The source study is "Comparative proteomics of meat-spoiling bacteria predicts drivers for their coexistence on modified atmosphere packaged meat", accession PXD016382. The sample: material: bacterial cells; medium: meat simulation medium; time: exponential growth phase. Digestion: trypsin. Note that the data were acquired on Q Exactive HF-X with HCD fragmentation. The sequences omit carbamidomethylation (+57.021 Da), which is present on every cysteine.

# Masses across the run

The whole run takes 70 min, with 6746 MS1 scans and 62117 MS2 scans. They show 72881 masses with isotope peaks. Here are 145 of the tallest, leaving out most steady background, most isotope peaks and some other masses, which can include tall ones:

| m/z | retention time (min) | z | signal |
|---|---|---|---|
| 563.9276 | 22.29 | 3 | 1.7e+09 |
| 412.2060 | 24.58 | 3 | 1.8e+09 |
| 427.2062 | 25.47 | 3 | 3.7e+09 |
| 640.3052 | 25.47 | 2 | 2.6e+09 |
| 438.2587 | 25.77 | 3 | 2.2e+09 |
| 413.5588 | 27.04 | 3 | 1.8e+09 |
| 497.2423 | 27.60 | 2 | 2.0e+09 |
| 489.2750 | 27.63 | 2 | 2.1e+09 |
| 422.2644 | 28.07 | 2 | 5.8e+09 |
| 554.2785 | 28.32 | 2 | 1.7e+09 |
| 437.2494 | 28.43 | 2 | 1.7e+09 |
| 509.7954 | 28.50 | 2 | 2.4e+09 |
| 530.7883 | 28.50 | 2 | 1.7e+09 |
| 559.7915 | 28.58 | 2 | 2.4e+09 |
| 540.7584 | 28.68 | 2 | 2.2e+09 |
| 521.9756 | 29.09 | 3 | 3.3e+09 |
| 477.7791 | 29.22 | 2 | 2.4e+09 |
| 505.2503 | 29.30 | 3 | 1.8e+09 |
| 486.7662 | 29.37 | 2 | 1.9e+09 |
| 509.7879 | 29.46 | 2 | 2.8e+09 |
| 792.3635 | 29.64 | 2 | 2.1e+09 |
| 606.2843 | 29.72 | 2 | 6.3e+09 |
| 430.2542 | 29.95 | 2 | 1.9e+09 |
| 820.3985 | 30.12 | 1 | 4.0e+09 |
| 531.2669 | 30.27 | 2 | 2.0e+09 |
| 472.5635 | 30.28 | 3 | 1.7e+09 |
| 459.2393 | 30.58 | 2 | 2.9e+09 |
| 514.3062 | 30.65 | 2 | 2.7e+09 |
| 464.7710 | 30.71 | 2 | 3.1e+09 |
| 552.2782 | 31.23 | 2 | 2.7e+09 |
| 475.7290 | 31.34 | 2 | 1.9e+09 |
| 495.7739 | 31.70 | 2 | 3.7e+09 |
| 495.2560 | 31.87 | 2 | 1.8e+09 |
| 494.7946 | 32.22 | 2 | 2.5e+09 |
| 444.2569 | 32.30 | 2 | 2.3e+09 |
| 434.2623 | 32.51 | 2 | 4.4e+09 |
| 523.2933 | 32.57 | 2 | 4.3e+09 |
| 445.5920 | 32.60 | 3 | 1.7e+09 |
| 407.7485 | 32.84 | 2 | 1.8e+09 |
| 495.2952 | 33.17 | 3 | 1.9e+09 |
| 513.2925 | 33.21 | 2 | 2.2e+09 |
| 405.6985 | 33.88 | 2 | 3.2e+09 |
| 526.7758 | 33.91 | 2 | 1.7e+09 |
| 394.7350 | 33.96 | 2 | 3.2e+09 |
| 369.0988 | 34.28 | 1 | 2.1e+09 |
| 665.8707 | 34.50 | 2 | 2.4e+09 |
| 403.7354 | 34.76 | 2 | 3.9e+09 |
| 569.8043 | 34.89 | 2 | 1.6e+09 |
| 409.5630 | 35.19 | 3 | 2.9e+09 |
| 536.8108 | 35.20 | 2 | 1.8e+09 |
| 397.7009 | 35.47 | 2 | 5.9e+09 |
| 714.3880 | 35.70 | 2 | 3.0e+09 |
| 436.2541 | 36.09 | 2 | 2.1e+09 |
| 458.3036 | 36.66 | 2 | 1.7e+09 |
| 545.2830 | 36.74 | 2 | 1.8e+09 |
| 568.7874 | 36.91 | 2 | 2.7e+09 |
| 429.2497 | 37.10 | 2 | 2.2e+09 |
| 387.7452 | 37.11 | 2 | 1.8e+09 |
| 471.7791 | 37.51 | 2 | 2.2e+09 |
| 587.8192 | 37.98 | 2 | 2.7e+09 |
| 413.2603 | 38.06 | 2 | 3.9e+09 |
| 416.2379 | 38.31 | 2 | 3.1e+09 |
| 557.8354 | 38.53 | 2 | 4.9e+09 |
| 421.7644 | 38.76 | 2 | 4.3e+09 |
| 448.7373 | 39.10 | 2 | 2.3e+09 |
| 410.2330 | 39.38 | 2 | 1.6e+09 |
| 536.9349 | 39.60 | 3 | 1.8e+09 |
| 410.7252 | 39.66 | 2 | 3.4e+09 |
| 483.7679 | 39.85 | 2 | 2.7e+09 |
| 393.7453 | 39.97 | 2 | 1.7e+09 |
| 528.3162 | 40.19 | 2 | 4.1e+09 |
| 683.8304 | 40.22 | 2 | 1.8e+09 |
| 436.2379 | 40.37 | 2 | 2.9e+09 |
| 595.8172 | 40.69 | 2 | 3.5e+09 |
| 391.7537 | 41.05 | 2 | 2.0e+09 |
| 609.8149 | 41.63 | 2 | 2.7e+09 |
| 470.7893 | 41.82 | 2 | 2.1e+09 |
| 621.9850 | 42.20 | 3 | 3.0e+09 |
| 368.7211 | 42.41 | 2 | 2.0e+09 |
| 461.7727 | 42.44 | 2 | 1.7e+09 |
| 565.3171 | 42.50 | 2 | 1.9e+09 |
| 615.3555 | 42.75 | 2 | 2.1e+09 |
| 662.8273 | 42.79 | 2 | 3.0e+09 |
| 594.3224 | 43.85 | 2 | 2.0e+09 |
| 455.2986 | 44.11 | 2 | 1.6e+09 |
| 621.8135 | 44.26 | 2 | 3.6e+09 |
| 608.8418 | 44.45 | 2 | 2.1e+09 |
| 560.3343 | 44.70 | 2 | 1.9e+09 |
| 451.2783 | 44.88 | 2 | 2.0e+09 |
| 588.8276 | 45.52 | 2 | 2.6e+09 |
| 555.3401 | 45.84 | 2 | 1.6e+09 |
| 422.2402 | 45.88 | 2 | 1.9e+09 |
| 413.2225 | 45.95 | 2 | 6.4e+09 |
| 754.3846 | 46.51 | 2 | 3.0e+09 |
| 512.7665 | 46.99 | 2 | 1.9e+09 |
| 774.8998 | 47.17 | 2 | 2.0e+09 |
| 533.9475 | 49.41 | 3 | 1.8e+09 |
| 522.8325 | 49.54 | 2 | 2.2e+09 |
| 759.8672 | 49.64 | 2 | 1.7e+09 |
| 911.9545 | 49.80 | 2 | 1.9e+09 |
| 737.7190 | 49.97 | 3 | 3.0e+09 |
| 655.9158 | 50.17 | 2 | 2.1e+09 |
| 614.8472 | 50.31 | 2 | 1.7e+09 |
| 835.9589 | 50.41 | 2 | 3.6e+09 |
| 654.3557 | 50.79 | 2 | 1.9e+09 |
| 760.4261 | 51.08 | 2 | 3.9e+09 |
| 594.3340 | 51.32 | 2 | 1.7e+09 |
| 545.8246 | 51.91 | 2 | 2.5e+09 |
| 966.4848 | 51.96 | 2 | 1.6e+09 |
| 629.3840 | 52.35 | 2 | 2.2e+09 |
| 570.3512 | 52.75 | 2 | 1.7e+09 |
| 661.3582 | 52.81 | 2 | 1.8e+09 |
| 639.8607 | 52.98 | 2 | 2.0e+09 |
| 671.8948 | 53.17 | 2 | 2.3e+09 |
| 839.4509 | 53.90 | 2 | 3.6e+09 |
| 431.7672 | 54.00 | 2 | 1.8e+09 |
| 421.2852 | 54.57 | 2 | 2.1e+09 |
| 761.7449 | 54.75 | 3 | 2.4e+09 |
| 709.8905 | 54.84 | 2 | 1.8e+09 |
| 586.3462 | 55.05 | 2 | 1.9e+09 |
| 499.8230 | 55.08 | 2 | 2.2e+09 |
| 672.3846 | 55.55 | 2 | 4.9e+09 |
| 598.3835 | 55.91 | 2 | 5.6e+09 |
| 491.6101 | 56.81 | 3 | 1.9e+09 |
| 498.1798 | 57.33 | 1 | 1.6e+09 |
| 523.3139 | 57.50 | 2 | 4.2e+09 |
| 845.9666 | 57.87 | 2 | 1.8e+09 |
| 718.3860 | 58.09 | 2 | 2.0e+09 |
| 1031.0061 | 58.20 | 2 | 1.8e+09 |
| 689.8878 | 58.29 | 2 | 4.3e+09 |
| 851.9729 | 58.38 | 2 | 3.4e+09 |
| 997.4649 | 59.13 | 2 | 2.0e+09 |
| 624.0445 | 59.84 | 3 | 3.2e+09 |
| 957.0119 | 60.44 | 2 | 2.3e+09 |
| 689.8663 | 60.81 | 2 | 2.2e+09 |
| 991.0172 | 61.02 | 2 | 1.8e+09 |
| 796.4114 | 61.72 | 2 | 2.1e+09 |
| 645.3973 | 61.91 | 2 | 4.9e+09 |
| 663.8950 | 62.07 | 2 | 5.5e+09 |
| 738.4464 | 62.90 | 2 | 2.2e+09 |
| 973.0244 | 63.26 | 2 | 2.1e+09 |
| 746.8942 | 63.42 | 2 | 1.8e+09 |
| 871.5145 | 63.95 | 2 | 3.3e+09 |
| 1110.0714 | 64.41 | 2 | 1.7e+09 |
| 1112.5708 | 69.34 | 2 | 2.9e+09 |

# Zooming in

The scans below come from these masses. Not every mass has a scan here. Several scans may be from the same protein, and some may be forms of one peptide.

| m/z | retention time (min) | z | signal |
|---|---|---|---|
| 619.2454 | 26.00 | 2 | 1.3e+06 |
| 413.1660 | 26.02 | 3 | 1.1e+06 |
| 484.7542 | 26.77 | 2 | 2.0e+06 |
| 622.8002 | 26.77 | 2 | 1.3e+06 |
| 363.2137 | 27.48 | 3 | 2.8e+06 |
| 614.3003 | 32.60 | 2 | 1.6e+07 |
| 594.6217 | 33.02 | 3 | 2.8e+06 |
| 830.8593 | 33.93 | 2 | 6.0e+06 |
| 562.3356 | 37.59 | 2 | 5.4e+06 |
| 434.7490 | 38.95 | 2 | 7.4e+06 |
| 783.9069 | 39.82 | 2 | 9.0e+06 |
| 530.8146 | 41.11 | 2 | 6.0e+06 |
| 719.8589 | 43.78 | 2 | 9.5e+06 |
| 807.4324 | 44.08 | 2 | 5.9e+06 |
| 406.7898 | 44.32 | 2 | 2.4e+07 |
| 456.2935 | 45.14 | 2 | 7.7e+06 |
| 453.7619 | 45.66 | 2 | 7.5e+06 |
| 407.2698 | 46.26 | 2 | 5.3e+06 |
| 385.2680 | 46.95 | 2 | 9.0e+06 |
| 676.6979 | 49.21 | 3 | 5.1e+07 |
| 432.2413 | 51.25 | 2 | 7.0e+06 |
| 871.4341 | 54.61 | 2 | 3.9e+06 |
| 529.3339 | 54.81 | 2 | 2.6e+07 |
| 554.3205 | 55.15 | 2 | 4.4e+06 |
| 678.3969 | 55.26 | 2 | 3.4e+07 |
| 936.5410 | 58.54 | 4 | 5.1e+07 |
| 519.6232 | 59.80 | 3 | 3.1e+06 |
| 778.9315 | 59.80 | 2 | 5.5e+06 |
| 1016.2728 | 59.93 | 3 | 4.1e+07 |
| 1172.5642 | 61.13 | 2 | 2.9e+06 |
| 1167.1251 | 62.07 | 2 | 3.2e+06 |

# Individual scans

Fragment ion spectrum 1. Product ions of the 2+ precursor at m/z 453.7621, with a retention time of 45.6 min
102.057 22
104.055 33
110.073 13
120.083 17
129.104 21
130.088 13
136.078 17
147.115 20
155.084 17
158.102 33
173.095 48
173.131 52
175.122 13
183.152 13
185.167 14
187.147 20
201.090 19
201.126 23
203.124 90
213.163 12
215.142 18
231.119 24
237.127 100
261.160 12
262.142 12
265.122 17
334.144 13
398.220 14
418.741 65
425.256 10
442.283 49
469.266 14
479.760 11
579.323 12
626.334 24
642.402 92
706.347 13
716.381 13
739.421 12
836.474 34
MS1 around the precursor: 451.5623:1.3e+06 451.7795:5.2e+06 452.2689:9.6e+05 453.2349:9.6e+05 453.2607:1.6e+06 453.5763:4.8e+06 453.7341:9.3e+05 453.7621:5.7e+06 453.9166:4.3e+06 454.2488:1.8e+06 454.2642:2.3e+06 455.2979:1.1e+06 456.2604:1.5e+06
Rank 1: TYSLPGLR, probability 85% or another sequence or form, probability 15%
Protein: Aminotransferase (CKN69_07635, A0A7Z8CYZ9)
Peak labels: 175.122: y1, 442.283: y4, 642.402: y6, 265.122: b2, 425.256: y4-NH3, 334.144: b3-H2O, 237.127: a2, 136.078: imm(Y)

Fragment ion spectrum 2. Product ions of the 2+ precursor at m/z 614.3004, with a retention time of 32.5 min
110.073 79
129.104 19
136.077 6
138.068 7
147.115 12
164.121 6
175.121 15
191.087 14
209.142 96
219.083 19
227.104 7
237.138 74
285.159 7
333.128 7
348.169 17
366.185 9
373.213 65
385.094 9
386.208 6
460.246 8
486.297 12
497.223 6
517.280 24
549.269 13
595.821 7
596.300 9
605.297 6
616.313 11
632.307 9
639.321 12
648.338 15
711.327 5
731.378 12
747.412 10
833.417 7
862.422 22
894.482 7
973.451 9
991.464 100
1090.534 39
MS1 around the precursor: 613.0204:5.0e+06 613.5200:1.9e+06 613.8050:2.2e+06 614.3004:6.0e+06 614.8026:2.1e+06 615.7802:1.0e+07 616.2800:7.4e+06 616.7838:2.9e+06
Rank 1: HVEMVDVNER, probability 99%
Protein: Class I SAM-dependent methyltransferase (CKN69_03555, A0A2R7ZTS2)
Peak labels: 175.121: y1, 517.280: y4, 632.307: y5, 731.378: y6, 862.422: y7, 991.464: y8, 1090.534: y9, 237.138: b2, 366.185: b3, 497.223: b4, 596.300: b5, 711.327: b6, 973.451: y8-H2O, 348.169: b3-H2O, 209.142: a2, 605.297: p-H2O++, 110.073: imm(H)

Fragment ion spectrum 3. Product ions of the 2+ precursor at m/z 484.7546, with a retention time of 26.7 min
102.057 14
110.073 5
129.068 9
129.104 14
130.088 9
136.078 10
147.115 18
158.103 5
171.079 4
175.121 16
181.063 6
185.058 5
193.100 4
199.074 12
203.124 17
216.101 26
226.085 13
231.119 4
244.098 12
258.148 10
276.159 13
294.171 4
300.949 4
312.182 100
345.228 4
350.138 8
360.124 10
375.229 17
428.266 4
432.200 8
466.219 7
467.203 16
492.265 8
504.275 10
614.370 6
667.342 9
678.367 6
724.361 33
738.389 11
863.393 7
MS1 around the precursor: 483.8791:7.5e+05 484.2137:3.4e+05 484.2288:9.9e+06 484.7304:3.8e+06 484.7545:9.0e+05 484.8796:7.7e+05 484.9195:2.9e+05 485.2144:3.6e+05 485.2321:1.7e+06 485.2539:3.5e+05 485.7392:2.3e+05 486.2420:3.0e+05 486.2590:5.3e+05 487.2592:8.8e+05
Rank 1: MVATYQQK, probability 60% or another sequence or form, probability 40%
Protein: P-type Cu(+) transporter (CKN69_10975, A0A7Z8CYA0), if the peptide is right
Peak labels: 147.115: y1, 667.342: y5, 738.389: y6, 231.119: b2, 130.088: y1-NH3, 258.148: y2-NH3, 203.124: a2, 136.078: imm(Y)

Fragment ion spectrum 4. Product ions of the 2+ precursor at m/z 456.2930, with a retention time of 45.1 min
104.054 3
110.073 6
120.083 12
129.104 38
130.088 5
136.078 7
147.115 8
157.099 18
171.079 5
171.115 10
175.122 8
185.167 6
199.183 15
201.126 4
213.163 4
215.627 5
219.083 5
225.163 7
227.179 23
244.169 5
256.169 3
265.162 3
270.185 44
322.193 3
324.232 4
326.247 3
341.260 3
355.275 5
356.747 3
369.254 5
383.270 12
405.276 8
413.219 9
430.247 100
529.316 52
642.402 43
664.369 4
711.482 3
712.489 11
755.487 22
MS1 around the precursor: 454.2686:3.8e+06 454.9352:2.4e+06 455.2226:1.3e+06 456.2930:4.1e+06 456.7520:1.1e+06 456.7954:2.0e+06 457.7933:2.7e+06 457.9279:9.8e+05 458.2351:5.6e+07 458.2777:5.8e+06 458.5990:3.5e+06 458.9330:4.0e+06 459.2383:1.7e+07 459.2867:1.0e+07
Rank 1: GVLLVPGTR, probability 99%
Protein: Aminotransferase (CKN69_07635, A0A7Z8CYZ9)
Peak labels: 175.122: y1, 430.247: y4, 215.627: y4++, 529.316: y5, 265.162: y5++, 642.402: y6, 755.487: y7, 157.099: b2, 270.185: b3, 383.270: b4, 413.219: y4-NH3, 129.104: a2, 355.275: a4, 185.167: int VL-CO, 199.183: int LL-CO, 213.163: int VL, 227.179: int LL, 326.247: int VLL

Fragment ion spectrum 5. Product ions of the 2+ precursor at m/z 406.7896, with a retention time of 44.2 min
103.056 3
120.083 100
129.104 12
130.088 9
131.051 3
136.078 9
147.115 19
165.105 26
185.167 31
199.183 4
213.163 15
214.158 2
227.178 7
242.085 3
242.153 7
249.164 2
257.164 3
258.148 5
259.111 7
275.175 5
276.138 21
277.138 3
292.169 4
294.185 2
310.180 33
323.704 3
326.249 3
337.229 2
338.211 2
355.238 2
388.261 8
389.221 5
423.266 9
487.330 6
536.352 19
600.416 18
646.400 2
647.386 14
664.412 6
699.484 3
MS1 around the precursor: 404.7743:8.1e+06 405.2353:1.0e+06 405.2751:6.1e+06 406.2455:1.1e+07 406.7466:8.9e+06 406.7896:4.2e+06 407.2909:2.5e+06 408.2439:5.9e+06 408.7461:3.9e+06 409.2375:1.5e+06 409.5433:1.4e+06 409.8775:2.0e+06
Rank 1: LVIVIQK, probability 98%
Protein: Class I SAM-dependent methyltransferase (CKN69_03555, A0A2R7ZTS2)
Peak labels: 147.115: y1, 275.175: y2, 388.261: y3, 487.330: y4, 600.416: y5, 699.484: y6, 213.163: b2, 326.249: b3, 129.104: y1-H2O, 130.088: y1-NH3, 257.164: y2-H2O, 258.148: y2-NH3, 185.167: a2

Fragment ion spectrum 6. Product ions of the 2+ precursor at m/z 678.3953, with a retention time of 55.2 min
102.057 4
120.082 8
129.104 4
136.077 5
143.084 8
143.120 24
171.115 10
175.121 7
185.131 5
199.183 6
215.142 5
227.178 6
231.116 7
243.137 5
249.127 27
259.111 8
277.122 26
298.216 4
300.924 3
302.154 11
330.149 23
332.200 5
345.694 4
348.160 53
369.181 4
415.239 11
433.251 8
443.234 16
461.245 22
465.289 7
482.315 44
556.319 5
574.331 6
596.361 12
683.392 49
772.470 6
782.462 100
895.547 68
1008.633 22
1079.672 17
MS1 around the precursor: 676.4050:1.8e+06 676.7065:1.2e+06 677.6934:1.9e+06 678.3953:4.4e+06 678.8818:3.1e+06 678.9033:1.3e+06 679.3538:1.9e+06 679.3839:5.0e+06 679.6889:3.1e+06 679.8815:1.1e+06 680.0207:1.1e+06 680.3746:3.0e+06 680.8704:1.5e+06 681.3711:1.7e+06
Rank 1: EFALIVSNPPIR, probability 99%
Protein: Class I SAM-dependent methyltransferase (CKN69_03555, A0A2R7ZTS2)
Peak labels: 175.121: y1, 482.315: y4, 596.361: y5, 683.392: y6, 782.462: y7, 895.547: y8, 1008.633: y9, 1079.672: y10, 277.122: b2, 348.160: b3, 461.245: b4, 574.331: b5, 465.289: y4-NH3, 259.111: b2-H2O, 330.149: b3-H2O, 443.234: b4-H2O, 556.319: b5-H2O, 102.057: a1, 249.127: a2, 433.251: a4, 185.131: int AL, 199.183: int LI-CO, 227.178: int LI, 298.216: int ALI, 332.200: int FAL, 120.082: imm(F)

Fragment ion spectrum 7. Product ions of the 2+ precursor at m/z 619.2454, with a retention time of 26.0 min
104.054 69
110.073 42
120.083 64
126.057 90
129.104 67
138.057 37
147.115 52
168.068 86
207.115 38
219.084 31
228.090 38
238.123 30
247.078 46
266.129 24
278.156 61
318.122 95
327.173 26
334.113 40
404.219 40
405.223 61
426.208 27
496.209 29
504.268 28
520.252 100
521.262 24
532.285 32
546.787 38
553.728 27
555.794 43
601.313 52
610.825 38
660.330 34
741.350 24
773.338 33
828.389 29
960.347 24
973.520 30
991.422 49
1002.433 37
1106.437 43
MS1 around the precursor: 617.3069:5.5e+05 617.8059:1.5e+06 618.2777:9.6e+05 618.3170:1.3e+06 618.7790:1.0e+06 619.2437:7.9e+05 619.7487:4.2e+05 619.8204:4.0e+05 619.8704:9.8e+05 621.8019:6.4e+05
Rank 1: MDSMDQHDMK, probability 99%
Protein: P-type Cu(+) transporter (CKN69_10975, A0A7Z8CYA0)
Peak labels: 147.115: y1, 278.156: y2, 773.338: y6, 496.209: y8++, 1106.437: y9, 553.728: y9++, 247.078: b2, 334.113: b3, 129.104: y1-H2O, 219.084: a2, 104.054: imm(M), 110.073: imm(H)

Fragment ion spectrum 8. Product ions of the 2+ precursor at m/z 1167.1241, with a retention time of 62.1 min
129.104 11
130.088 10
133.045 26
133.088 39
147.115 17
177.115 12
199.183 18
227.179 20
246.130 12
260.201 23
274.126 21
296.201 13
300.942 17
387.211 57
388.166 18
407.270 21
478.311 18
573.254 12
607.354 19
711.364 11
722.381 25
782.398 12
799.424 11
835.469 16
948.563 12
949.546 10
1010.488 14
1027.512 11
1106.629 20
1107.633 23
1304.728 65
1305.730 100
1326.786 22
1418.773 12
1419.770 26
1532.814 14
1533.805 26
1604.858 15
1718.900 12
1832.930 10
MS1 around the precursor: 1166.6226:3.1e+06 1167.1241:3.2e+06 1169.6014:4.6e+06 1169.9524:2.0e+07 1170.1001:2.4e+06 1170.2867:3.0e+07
Rank 1: LICLNNANNPTGTLLDEAFLK isolated at M+2, probability 80% or LICLNNAN(deam)NPTGTLLDEAFLK isolated at M+1, probability 10% or LICLNNANN(deam)PTGTLLDEAFLK isolated at M+1, probability 5%
Deamidation and a 13C precursor both add about 1 Da.
Protein: Aminotransferase (CKN69_07635, A0A7Z8CYZ9)
Peak labels, assuming the first: 147.115: y1, 260.201: y2, 407.270: y3, 478.311: y4, 607.354: y5, 722.381: y6, 835.469: y7, 1106.629: y10, 1304.728: y12, 1418.773: y13, 1532.814: y14, 227.179: b2, 387.211: b3, 799.424: b7, 1027.512: b9, 129.104: y1-H2O, 130.088: y1-NH3, 711.364: b6-NH3, 782.398: b7-NH3, 1010.488: b9-NH3, 199.183: a2, 246.130: int IC-CO, 274.126: int IC, 133.045: imm(C(cam)), 1107.633: y10 isotope, 1305.730: y12 isotope, 1419.770: y13 isotope, 1533.805: y14 isotope

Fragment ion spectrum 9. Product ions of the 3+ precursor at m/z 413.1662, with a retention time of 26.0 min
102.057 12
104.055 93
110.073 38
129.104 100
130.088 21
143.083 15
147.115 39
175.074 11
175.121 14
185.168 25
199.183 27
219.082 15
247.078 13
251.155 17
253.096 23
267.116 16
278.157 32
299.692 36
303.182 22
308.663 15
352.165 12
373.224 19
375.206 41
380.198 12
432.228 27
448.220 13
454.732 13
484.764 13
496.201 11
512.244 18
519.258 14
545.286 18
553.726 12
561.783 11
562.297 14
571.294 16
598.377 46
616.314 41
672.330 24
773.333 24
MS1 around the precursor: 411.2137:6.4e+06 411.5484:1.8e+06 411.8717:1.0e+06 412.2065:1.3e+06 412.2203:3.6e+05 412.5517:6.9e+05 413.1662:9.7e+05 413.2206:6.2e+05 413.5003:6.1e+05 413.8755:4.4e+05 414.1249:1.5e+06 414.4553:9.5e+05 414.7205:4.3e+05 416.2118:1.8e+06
Same neutral mass as scan 7, at another charge and at about the same time. Recurring here: that scan's b2, y1, y2, y6 and y9++.
Rank 1: MDSMDQHDMK, probability 99%
Protein: P-type Cu(+) transporter (CKN69_10975, A0A7Z8CYA0)
Peak labels: 147.115: y1, 278.157: y2, 773.333: y6, 553.726: y9++, 247.078: b2, 129.104: y1-H2O, 130.088: y1-NH3, 219.082: a2, 104.055: imm(M), 110.073: imm(H)
Probable co-eluting peptide: LHELKPAEGSR (3+), giving 175.121: y1, 251.155: b2, 380.198: b3, 448.220: y4, 519.258: y5, 616.314: y6

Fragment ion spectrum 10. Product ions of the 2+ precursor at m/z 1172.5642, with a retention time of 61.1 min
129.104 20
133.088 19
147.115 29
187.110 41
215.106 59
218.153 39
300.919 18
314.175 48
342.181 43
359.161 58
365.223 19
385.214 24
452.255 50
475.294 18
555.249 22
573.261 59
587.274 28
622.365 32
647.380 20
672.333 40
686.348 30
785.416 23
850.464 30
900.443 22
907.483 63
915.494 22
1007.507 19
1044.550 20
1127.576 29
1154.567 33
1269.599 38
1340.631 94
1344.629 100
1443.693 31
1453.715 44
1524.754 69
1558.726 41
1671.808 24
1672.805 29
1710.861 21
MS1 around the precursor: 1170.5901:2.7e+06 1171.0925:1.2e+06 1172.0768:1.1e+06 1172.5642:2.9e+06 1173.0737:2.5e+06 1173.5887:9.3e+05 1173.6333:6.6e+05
Rank 1: DVVSGDVLDVGCGYGPMGLSFAK isolated at M+1, probability 99%
Protein: Class I SAM-dependent methyltransferase (CKN69_03555, A0A2R7ZTS2)
Peak labels: 147.115: y1, 218.153: y2, 365.223: y3, 452.255: y4, 622.365: y6, 850.464: y8, 907.483: y9, 1127.576: y11, 1344.629: y13, 1443.693: y14, 1558.726: y15, 1671.808: y16, 215.106: b2, 314.175: b3, 573.261: b6, 672.333: b7, 785.416: b8, 900.443: b9, 129.104: y1-H2O, 1269.599: y12-H2O, 555.249: b6-H2O, 187.110: a2, 359.161: int VSGD, 385.214: int GDVL, 1672.805: y16 isotope

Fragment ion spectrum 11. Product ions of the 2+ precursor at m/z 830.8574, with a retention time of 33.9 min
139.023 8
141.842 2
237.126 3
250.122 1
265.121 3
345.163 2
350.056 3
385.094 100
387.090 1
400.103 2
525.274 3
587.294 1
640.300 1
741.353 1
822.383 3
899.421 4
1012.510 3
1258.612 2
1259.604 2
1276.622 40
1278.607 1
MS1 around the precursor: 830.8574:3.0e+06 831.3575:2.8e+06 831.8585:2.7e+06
Rank 1: unidentified

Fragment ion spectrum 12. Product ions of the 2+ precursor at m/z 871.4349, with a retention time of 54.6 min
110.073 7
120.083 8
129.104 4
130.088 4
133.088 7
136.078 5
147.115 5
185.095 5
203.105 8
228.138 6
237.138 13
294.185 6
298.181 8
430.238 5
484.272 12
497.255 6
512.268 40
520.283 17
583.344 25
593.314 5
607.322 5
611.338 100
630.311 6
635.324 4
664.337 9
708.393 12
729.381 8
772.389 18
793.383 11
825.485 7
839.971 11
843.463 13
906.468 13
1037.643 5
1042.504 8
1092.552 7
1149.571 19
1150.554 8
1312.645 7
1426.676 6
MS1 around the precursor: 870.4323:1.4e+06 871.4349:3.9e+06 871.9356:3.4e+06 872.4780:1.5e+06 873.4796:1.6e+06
Rank 1: TTLNYGWIEGSPEFK, probability 99%
Protein: Aminotransferase (CKN69_07635, A0A7Z8CYZ9)
Peak labels: 147.115: y1, 294.185: y2, 520.283: y4, 607.322: y5, 664.337: y6, 793.383: y7, 906.468: y8, 1092.552: y9, 1149.571: y10, 1312.645: y11, 1426.676: y12, 203.105: b2, 430.238: b4, 129.104: y1-H2O, 130.088: y1-NH3, 185.095: b2-H2O, 298.181: b3-H2O, 120.083: imm(F), 136.078: imm(Y)

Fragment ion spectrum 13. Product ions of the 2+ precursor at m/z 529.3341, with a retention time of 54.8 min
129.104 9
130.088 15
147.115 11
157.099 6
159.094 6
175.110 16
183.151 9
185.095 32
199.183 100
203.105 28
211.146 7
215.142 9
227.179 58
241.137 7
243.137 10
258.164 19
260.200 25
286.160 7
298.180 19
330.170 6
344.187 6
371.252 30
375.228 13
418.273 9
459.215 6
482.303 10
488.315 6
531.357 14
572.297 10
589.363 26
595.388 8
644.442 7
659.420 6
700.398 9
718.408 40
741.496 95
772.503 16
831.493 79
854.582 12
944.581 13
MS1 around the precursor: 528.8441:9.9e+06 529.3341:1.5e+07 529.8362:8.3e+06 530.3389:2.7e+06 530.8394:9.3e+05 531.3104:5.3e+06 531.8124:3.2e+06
Rank 1: LLIETIDLK, probability 65% or LLIETLDLK, probability 30%
I/L variants: identical fragment masses.
Protein: Class I SAM-dependent methyltransferase (CKN69_03555, A0A2R7ZTS2)
Peak labels, assuming the first: 147.115: y1, 260.200: y2, 375.228: y3, 488.315: y4, 589.363: y5, 718.408: y6, 831.493: y7, 944.581: y8, 227.179: b2, 129.104: y1-H2O, 130.088: y1-NH3, 700.398: y6-H2O, 199.183: a2, 215.142: int TI, 243.137: int IE, 330.170: int TID, 344.187: int IET, 459.215: int ETID
Probable co-eluting peptide: TTIPILTGIK (2+), giving 203.105: b2, 418.273: y4, 531.357: y5, 644.442: y6, 741.496: y7, 854.582: y8

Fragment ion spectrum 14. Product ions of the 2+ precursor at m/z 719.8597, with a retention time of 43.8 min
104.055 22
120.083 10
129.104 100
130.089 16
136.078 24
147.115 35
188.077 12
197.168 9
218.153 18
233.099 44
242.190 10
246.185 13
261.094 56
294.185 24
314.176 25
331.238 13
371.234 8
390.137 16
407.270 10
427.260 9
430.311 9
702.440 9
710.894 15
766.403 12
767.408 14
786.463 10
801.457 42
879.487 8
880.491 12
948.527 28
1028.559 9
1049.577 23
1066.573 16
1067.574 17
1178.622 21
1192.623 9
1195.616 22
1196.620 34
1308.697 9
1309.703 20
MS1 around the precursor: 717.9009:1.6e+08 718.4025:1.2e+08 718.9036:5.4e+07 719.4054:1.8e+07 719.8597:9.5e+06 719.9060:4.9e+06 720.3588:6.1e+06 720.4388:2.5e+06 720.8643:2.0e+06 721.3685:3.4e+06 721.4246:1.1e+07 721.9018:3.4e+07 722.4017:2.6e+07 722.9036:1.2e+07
Rank 1: MEETFGNAEVIAK, probability 99%
Protein: Class I SAM-dependent methyltransferase (CKN69_03555, A0A2R7ZTS2)
Peak labels: 147.115: y1, 218.153: y2, 331.238: y3, 430.311: y4, 801.457: y8, 948.527: y9, 1049.577: y10, 1178.622: y11, 261.094: b2, 390.137: b3, 129.104: y1-H2O, 130.089: y1-NH3, 233.099: a2, 104.055: imm(M), 120.083: imm(F)

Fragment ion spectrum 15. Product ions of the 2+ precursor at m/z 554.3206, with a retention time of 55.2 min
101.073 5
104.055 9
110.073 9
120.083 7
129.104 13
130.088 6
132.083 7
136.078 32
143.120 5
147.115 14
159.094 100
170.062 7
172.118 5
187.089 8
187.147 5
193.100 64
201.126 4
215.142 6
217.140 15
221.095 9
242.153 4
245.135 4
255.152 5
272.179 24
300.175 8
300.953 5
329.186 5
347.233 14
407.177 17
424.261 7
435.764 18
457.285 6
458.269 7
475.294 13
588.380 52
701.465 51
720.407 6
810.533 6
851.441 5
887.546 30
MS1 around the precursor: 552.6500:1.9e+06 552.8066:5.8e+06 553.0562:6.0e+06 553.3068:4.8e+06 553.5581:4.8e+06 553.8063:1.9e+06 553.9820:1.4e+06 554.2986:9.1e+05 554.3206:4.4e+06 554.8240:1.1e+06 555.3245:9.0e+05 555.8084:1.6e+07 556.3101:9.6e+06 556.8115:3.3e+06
Rank 1: GYWIIQSIK, probability 99%
Protein: Class I SAM-dependent methyltransferase (CKN69_03555, A0A2R7ZTS2)
Peak labels: 147.115: y1, 347.233: y3, 475.294: y4, 588.380: y5, 701.465: y6, 887.546: y7, 221.095: b2, 407.177: b3, 129.104: y1-H2O, 130.088: y1-NH3, 457.285: y4-H2O, 458.269: y4-NH3, 435.764: y7-NH3++, 193.100: a2, 201.126: int SI, 242.153: int IQ, 272.179: int WI-CO, 300.175: int WI, 329.186: int IQS, 101.073: imm(Q), 136.078: imm(Y), 159.094: imm(W)

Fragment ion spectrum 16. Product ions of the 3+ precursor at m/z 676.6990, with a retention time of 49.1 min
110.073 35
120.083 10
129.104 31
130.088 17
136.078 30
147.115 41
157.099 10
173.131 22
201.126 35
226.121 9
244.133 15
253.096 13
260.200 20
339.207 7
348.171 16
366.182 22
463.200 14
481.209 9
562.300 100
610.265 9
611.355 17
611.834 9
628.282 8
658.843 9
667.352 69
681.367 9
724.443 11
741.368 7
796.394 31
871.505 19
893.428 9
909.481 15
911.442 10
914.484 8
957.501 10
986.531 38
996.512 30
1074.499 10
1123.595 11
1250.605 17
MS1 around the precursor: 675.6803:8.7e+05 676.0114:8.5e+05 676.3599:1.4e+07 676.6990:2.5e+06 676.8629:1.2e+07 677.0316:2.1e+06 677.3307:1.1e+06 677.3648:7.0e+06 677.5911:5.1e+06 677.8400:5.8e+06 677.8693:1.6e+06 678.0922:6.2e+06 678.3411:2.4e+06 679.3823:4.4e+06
Rank 1: no confident match

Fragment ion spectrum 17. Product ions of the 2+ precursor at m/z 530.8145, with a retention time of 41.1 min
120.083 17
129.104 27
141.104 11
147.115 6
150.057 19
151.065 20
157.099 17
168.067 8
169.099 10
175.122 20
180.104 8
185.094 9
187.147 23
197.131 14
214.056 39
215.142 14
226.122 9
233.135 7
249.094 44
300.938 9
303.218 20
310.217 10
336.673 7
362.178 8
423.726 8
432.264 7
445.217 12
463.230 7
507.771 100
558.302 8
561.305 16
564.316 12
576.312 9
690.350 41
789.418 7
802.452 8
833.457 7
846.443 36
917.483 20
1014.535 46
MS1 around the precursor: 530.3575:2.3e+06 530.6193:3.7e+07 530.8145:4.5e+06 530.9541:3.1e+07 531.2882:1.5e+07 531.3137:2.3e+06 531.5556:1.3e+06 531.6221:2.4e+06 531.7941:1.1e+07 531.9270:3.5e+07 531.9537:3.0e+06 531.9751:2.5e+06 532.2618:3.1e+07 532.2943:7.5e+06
Rank 1: KVDVILMDK, probability 90%
Protein: P-type Cu(+) transporter (CKN69_10975, A0A7Z8CYA0)
Peak labels: 147.115: y1, 833.457: y7

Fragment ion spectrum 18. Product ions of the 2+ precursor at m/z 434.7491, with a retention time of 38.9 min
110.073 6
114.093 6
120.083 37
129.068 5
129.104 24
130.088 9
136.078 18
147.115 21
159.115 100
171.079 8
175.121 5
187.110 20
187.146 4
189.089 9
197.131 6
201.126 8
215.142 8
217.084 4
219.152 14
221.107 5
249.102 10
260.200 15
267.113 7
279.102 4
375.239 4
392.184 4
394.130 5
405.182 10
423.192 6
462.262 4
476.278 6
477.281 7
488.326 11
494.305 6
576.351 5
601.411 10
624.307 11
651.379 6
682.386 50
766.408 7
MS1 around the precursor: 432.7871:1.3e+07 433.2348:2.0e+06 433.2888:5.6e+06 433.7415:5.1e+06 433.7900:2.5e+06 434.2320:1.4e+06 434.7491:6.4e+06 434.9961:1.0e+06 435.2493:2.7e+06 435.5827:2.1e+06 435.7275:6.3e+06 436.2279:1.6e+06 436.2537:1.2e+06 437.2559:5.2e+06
Rank 1: SVSTSFIK, probability 75% or another sequence or form, probability 25%
Protein: Aminotransferase (CKN69_07635, A0A7Z8CYZ9), if the peptide is right
Peak labels: 147.115: y1, 260.200: y2, 494.305: y4, 682.386: y6, 187.110: b2, 129.104: y1-H2O, 130.088: y1-NH3, 477.281: y4-NH3, 159.115: a2, 171.079: int ST-H2O, 189.089: int ST, 423.192: int STSF, 120.083: imm(F)

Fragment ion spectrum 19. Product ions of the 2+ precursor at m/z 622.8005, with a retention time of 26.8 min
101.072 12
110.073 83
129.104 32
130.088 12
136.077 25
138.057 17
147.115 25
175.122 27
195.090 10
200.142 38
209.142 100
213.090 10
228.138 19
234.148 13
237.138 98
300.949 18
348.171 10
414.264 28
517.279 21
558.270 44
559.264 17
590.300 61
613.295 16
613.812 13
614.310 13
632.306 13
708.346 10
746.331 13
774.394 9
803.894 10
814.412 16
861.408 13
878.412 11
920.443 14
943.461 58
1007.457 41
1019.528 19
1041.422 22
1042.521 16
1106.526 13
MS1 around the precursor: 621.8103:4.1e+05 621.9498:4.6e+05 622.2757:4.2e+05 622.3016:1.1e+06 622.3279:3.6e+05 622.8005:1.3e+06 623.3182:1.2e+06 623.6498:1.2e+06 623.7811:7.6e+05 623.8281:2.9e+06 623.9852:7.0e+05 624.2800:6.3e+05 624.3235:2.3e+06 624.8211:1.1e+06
Rank 1: HVEM(ox)VDVNER isolated at M+1, probability 99%
Protein: Class I SAM-dependent methyltransferase (CKN69_03555, A0A2R7ZTS2)
Peak labels: 175.122: y1, 517.279: y4, 632.306: y5, 878.412: y7, 1007.457: y8, 1106.526: y9, 237.138: b2, 814.412: y7-CH4SO, 943.461: y8-CH4SO, 1042.521: y9-CH4SO, 348.171: b3-H2O, 209.142: a2, 590.300: p-CH4SO++, 613.295: p-H2O++, 110.073: imm(H)

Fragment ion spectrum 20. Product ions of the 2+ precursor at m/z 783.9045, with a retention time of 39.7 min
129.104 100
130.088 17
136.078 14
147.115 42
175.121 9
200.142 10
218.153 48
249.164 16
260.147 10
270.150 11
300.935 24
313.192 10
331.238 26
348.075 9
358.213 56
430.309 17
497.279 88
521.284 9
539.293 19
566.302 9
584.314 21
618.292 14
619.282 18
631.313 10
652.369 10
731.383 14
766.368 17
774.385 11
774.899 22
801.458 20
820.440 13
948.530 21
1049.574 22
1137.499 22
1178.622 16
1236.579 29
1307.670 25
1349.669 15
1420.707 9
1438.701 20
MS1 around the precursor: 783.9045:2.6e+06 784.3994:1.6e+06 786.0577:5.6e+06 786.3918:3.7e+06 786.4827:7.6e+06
Compared with scan 14, this peptide measures about 128.09 Da heavier. The peaks in common include that scan's y1, y2, y3, y4, y8, y9, y10 and y11.
Rank 1: KMEETFGNAEVIAK, probability 99%
Protein: Class I SAM-dependent methyltransferase (CKN69_03555, A0A2R7ZTS2)
Peak labels: 147.115: y1, 218.153: y2, 331.238: y3, 430.309: y4, 801.458: y8, 948.530: y9, 1049.574: y10, 1178.622: y11, 1307.670: y12, 1438.701: y13, 260.147: b2, 619.282: b5, 1137.499: b10, 1236.579: b11, 1349.669: b12, 1420.707: b13, 129.104: y1-H2O, 130.088: y1-NH3, 200.142: y2-H2O, 774.899: p-H2O++

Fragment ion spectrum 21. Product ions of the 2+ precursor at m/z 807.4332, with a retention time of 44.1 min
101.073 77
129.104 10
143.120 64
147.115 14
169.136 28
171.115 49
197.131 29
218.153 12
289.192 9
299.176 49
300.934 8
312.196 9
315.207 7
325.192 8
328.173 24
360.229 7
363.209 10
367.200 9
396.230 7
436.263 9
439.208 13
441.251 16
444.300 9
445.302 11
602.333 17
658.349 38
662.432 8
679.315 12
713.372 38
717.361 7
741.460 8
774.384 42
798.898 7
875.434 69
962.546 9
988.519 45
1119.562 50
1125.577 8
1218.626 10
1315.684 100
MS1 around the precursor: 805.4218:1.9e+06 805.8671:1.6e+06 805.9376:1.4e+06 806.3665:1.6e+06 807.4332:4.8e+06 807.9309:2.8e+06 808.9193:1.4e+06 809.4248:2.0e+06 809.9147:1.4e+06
Rank 1: GIQPVMLTGDNQAAAK, probability 99%
Protein: P-type Cu(+) transporter (CKN69_10975, A0A7Z8CYA0)
Peak labels: 147.115: y1, 218.153: y2, 289.192: y3, 360.229: y4, 602.333: y6, 717.361: y7, 774.384: y8, 875.434: y9, 988.519: y10, 1119.562: y11, 1218.626: y12, 1315.684: y13, 658.349: y13++, 171.115: b2, 299.176: b3, 396.230: b4, 129.104: y1-H2O, 713.372: y14-H2O++, 143.120: a2, 169.136: int PV-CO, 197.131: int PV, 325.192: int QPV, 328.173: int PVM, 101.073: imm(Q)

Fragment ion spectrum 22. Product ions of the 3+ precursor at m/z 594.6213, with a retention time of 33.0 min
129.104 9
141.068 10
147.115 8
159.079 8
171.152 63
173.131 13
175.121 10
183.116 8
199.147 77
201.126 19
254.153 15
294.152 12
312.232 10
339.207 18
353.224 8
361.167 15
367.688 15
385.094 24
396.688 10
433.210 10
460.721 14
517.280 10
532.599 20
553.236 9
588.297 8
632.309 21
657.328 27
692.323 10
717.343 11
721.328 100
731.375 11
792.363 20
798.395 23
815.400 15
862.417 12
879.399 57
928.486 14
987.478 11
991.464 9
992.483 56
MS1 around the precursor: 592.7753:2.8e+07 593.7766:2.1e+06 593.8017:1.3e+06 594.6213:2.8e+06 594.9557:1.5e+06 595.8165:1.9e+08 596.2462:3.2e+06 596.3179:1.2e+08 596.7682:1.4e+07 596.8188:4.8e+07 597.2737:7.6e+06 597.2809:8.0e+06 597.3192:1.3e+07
Against scan 2, this peptide measures about 554.26 Da heavier. Recurring here: that scan's y1, y4, y5, y6, y7 and y8.
Rank 1: ADPDRHVEMVDVNER, probability 99%
Protein: Class I SAM-dependent methyltransferase (CKN69_03555, A0A2R7ZTS2)
Peak labels: 175.121: y1, 517.280: y4, 632.309: y5, 731.375: y6, 862.417: y7, 991.464: y8, 798.395: y13++, 532.599: y13+++, 692.323: b6, 460.721: b8++, 159.079: a2

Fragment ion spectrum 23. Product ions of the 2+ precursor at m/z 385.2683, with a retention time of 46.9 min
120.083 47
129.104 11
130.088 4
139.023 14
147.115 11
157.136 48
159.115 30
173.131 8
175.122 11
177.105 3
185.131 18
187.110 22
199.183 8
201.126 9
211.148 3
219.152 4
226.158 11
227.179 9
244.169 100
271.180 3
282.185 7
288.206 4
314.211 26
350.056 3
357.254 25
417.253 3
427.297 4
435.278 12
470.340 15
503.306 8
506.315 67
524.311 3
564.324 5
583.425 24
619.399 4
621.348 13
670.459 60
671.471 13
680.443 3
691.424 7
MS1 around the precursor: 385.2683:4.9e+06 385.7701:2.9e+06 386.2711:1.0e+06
Rank 1: VSLILPK, probability 99%
Protein: Aminotransferase (CKN69_07635, A0A7Z8CYZ9)
Peak labels: 147.115: y1, 244.169: y2, 357.254: y3, 470.340: y4, 583.425: y5, 670.459: y6, 187.110: b2, 129.104: y1-H2O, 130.088: y1-NH3, 226.158: y2-H2O, 282.185: b3-H2O, 159.115: a2, 173.131: int SL-CO, 199.183: int LI-CO, 201.126: int SL, 211.148: int LP, 227.179: int LI, 314.211: int SLI, 427.297: int SLIL

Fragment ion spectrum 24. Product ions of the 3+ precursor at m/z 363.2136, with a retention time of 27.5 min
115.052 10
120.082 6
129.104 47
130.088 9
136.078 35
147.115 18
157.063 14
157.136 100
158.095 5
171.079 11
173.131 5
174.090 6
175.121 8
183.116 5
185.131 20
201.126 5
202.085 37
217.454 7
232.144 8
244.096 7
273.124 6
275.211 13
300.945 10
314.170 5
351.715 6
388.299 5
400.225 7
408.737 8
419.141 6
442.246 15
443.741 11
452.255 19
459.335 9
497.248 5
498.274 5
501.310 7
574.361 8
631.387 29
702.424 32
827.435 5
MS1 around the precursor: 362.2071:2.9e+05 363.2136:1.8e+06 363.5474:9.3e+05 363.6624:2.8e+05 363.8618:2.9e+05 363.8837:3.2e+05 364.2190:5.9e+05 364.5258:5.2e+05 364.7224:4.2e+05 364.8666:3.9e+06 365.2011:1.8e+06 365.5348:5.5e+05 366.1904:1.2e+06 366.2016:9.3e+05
Rank 1: AISNAGDALKK, probability 99%
Protein: P-type Cu(+) transporter (CKN69_10975, A0A7Z8CYA0)
Peak labels: 147.115: y1, 275.211: y2, 388.299: y3, 459.335: y4, 574.361: y5, 631.387: y6, 702.424: y7, 351.715: y7++, 408.737: y8++, 452.255: y9++, 185.131: b2, 129.104: y1-H2O, 130.088: y1-NH3, 400.225: y8-NH3++, 443.741: y9-NH3++, 157.136: a2, 173.131: int IS-CO, 174.090: int SN-CO, 183.116: int IS-H2O, 201.126: int IS, 202.085: int SN, 244.096: int AGD, 273.124: int SNA

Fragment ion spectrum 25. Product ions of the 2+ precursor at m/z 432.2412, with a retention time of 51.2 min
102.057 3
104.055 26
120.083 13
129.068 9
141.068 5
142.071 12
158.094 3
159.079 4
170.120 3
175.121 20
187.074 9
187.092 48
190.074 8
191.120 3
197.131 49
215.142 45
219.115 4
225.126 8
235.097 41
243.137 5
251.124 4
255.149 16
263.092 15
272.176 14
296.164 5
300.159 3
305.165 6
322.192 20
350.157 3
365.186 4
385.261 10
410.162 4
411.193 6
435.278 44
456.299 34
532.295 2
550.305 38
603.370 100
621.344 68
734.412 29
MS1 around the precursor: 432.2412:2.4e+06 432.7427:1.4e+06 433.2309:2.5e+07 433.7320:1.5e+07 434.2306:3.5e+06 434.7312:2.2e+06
Rank 1: EIADLFR, probability 99%
Protein: Aminotransferase (CKN69_07635, A0A7Z8CYZ9)
Peak labels: 175.121: y1, 322.192: y2, 435.278: y3, 550.305: y4, 621.344: y5, 243.137: b2, 158.094: y1-NH3, 305.165: y2-NH3, 532.295: y4-H2O, 225.126: b2-H2O, 296.164: b3-H2O, 411.193: b4-H2O, 102.057: a1, 215.142: a2, 159.079: int AD-CO, 187.074: int AD, 300.159: int IAD, 120.083: imm(F)
Probable co-eluting peptide: MMFAIPR (2+), giving 263.092: b2, 272.176: y2, 385.261: y3, 410.162: b3, 456.299: y4, 603.370: y5, 734.412: y6

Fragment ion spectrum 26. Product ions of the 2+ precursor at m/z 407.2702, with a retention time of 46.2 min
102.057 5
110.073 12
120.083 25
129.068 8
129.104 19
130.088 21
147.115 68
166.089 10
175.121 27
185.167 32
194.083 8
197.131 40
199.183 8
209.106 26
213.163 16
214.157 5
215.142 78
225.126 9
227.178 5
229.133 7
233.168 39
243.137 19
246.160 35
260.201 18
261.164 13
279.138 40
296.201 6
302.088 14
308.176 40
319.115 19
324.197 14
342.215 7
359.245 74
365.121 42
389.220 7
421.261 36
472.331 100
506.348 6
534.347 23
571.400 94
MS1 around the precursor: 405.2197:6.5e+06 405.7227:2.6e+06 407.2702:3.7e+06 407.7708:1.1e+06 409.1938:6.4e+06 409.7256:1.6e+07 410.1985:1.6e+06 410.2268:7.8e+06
Rank 1: EIVLLAR, probability 99%
Protein: Aminotransferase (CKN69_07635, A0A7Z8CYZ9)
Peak labels: 175.121: y1, 246.160: y2, 359.245: y3, 472.331: y4, 571.400: y5, 243.137: b2, 229.133: y2-NH3, 342.215: y3-NH3, 225.126: b2-H2O, 324.197: b3-H2O, 102.057: a1, 215.142: a2, 185.167: int IV-CO, 199.183: int LL-CO, 213.163: int IV, 227.178: int LL

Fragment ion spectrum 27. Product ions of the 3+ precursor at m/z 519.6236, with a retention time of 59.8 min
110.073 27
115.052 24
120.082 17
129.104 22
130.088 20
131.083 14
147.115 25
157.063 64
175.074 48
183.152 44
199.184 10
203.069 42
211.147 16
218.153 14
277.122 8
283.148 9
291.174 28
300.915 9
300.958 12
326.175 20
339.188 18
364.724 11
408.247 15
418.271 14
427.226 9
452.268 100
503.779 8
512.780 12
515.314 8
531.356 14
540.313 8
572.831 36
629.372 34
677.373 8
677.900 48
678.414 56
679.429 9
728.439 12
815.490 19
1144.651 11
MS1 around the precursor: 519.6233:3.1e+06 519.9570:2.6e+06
Rank 1: SDPLDTLHFLSLAK, probability 99%
Protein: P-type Cu(+) transporter (CKN69_10975, A0A7Z8CYA0)
Peak labels: 147.115: y1, 218.153: y2, 418.271: y4, 531.356: y5, 815.490: y7, 408.247: y7++, 515.314: y9++, 1144.651: y10, 572.831: y10++, 629.372: y11++, 677.900: y12++, 452.268: y12+++, 203.069: b2, 129.104: y1-H2O, 130.088: y1-NH3, 175.074: a2, 183.152: int PL-CO, 211.147: int PL, 326.175: int DPL, 427.226: int PLDT, 540.313: int PLDTL, 677.373: int PLDTLH, 110.073: imm(H), 120.082: imm(F)

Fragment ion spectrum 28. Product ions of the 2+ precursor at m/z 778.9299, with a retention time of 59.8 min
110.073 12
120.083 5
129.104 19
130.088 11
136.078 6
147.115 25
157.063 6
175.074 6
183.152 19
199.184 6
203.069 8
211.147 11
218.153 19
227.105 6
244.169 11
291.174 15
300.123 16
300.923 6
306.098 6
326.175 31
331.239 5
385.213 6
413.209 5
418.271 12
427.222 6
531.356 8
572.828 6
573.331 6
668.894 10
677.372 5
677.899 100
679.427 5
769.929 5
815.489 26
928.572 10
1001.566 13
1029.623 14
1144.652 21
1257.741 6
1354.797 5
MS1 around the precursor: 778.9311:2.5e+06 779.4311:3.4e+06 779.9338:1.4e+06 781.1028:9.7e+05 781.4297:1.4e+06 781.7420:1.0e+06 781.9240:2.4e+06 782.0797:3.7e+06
The same neutral mass as scan 27, in a different charge state and at about the same time. Shared peaks include that scan's y1, y2, y4, y5, y7, y10, y10++ and y12++.
Rank 1: SDPLDTLHFLSLAK, probability 99%
Protein: P-type Cu(+) transporter (CKN69_10975, A0A7Z8CYA0)
Peak labels: 147.115: y1, 218.153: y2, 331.239: y3, 418.271: y4, 531.356: y5, 815.489: y7, 928.572: y8, 1029.623: y9, 1144.652: y10, 572.828: y10++, 1257.741: y11, 1354.797: y12, 677.899: y12++, 203.069: b2, 300.123: b3, 413.209: b4, 129.104: y1-H2O, 130.088: y1-NH3, 668.894: y12-H2O++, 175.074: a2, 385.213: a4, 769.929: p-H2O++, 183.152: int PL-CO, 211.147: int PL, 326.175: int DPL, 427.222: int PLDT, 677.372: int PLDTLH, 110.073: imm(H), 120.083: imm(F), 573.331: y10++ isotope

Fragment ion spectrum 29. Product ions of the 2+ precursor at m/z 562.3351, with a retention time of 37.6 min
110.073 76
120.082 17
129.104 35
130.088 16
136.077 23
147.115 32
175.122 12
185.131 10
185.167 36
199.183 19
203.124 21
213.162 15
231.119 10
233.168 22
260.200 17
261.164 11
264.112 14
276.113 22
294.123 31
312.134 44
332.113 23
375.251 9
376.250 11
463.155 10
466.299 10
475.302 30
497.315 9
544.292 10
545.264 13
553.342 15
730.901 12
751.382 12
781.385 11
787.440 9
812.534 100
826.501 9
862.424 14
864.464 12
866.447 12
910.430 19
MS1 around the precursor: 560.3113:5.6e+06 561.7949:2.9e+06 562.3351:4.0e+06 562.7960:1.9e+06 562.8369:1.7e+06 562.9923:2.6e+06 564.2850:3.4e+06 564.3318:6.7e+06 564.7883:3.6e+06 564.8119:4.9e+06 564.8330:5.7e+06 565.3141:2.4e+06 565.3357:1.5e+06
Rank 1: SSHPLATGILK, probability 99%
Protein: P-type Cu(+) transporter (CKN69_10975, A0A7Z8CYA0)
Peak labels: 147.115: y1, 260.200: y2, 812.534: y8, 475.302: y9++, 312.134: b3, 751.382: b8, 864.464: b9, 129.104: y1-H2O, 130.088: y1-NH3, 466.299: y9-H2O++, 294.123: b3-H2O, 185.131: int LA, 553.342: int PLATGI, 110.073: imm(H)

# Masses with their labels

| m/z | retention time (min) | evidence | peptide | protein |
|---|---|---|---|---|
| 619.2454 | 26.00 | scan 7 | MDSMDQHDMK | P-type Cu(+) transporter (A0A7Z8CYA0) |
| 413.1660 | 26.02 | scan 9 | MDSMDQHDMK | P-type Cu(+) transporter (A0A7Z8CYA0) |
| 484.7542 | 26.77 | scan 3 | MVATYQQK (uncertain) | P-type Cu(+) transporter (A0A7Z8CYA0), if the peptide is right |
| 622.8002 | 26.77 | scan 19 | HVEM(ox)VDVNER isolated at M+1 | Class I SAM-dependent methyltransferase (A0A2R7ZTS2) |
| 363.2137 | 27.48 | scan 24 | AISNAGDALKK | P-type Cu(+) transporter (A0A7Z8CYA0) |
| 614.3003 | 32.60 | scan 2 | HVEMVDVNER | Class I SAM-dependent methyltransferase (A0A2R7ZTS2) |
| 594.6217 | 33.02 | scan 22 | ADPDRHVEMVDVNER | Class I SAM-dependent methyltransferase (A0A2R7ZTS2) |
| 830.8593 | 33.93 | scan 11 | unknown | - |
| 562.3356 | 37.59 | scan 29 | SSHPLATGILK | P-type Cu(+) transporter (A0A7Z8CYA0) |
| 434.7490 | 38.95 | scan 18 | SVSTSFIK (uncertain) | Aminotransferase (A0A7Z8CYZ9), if the peptide is right |
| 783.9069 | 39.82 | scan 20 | KMEETFGNAEVIAK | Class I SAM-dependent methyltransferase (A0A2R7ZTS2) |
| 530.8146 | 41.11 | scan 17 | KVDVILMDK | P-type Cu(+) transporter (A0A7Z8CYA0) |
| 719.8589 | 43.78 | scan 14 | MEETFGNAEVIAK | Class I SAM-dependent methyltransferase (A0A2R7ZTS2) |
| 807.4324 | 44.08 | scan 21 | GIQPVMLTGDNQAAAK | P-type Cu(+) transporter (A0A7Z8CYA0) |
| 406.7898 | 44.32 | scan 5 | LVIVIQK | Class I SAM-dependent methyltransferase (A0A2R7ZTS2) |
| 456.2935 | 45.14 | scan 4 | GVLLVPGTR | Aminotransferase (A0A7Z8CYZ9) |
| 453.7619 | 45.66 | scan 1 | TYSLPGLR | Aminotransferase (A0A7Z8CYZ9) |
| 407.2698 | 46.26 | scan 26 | EIVLLAR | Aminotransferase (A0A7Z8CYZ9) |
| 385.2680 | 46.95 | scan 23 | VSLILPK | Aminotransferase (A0A7Z8CYZ9) |
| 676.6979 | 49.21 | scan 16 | unknown | - |
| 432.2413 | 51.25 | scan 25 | EIADLFR | Aminotransferase (A0A7Z8CYZ9) |
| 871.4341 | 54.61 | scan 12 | TTLNYGWIEGSPEFK | Aminotransferase (A0A7Z8CYZ9) |
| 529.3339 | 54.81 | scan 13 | LLIETIDLK (I or L uncertain) | Class I SAM-dependent methyltransferase (A0A2R7ZTS2) |
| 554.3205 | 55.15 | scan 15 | GYWIIQSIK | Class I SAM-dependent methyltransferase (A0A2R7ZTS2) |
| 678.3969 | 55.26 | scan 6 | EFALIVSNPPIR | Class I SAM-dependent methyltransferase (A0A2R7ZTS2) |
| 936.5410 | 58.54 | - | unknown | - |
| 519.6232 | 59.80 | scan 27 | SDPLDTLHFLSLAK | P-type Cu(+) transporter (A0A7Z8CYA0) |
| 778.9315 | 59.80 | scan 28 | SDPLDTLHFLSLAK | P-type Cu(+) transporter (A0A7Z8CYA0) |
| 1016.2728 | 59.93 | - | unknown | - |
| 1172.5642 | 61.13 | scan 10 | DVVSGDVLDVGCGYGPMGLSFAK isolated at M+1 | Class I SAM-dependent methyltransferase (A0A2R7ZTS2) |
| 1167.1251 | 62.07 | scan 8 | LICLNNANNPTGTLLDEAFLK isolated at M+2 (uncertain) | Aminotransferase (A0A7Z8CYZ9) |

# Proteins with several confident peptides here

- Scans 1, 4, 8, 12, 23, 25 and 26: 7 peptides of Aminotransferase (CKN69_07635, A0A7Z8CYZ9). These scans cover residues 54-68, 156-183, 223-230, 239-245, 298-304 and 331-339 of its 373 residues. Scan 18 may belong here too.
- Scans 2, 5, 6, 10, 13, 14, 15, 19, 20 and 22: 9 peptides of Class I SAM-dependent methyltransferase (CKN69_03555, A0A2R7ZTS2). These scans cover residues 48-94, 126-137, 160-166, 176-189 and 192-200 of its 202 residues.
- Scans 7, 9, 17, 21, 24, 27, 28 and 29: 6 peptides of P-type Cu(+) transporter (CKN69_10975, A0A7Z8CYA0). These scans cover residues 1-10, 152-162, 362-370, 407-417, 513-528 and 602-615 of its 676 residues. Scan 3 may belong here too.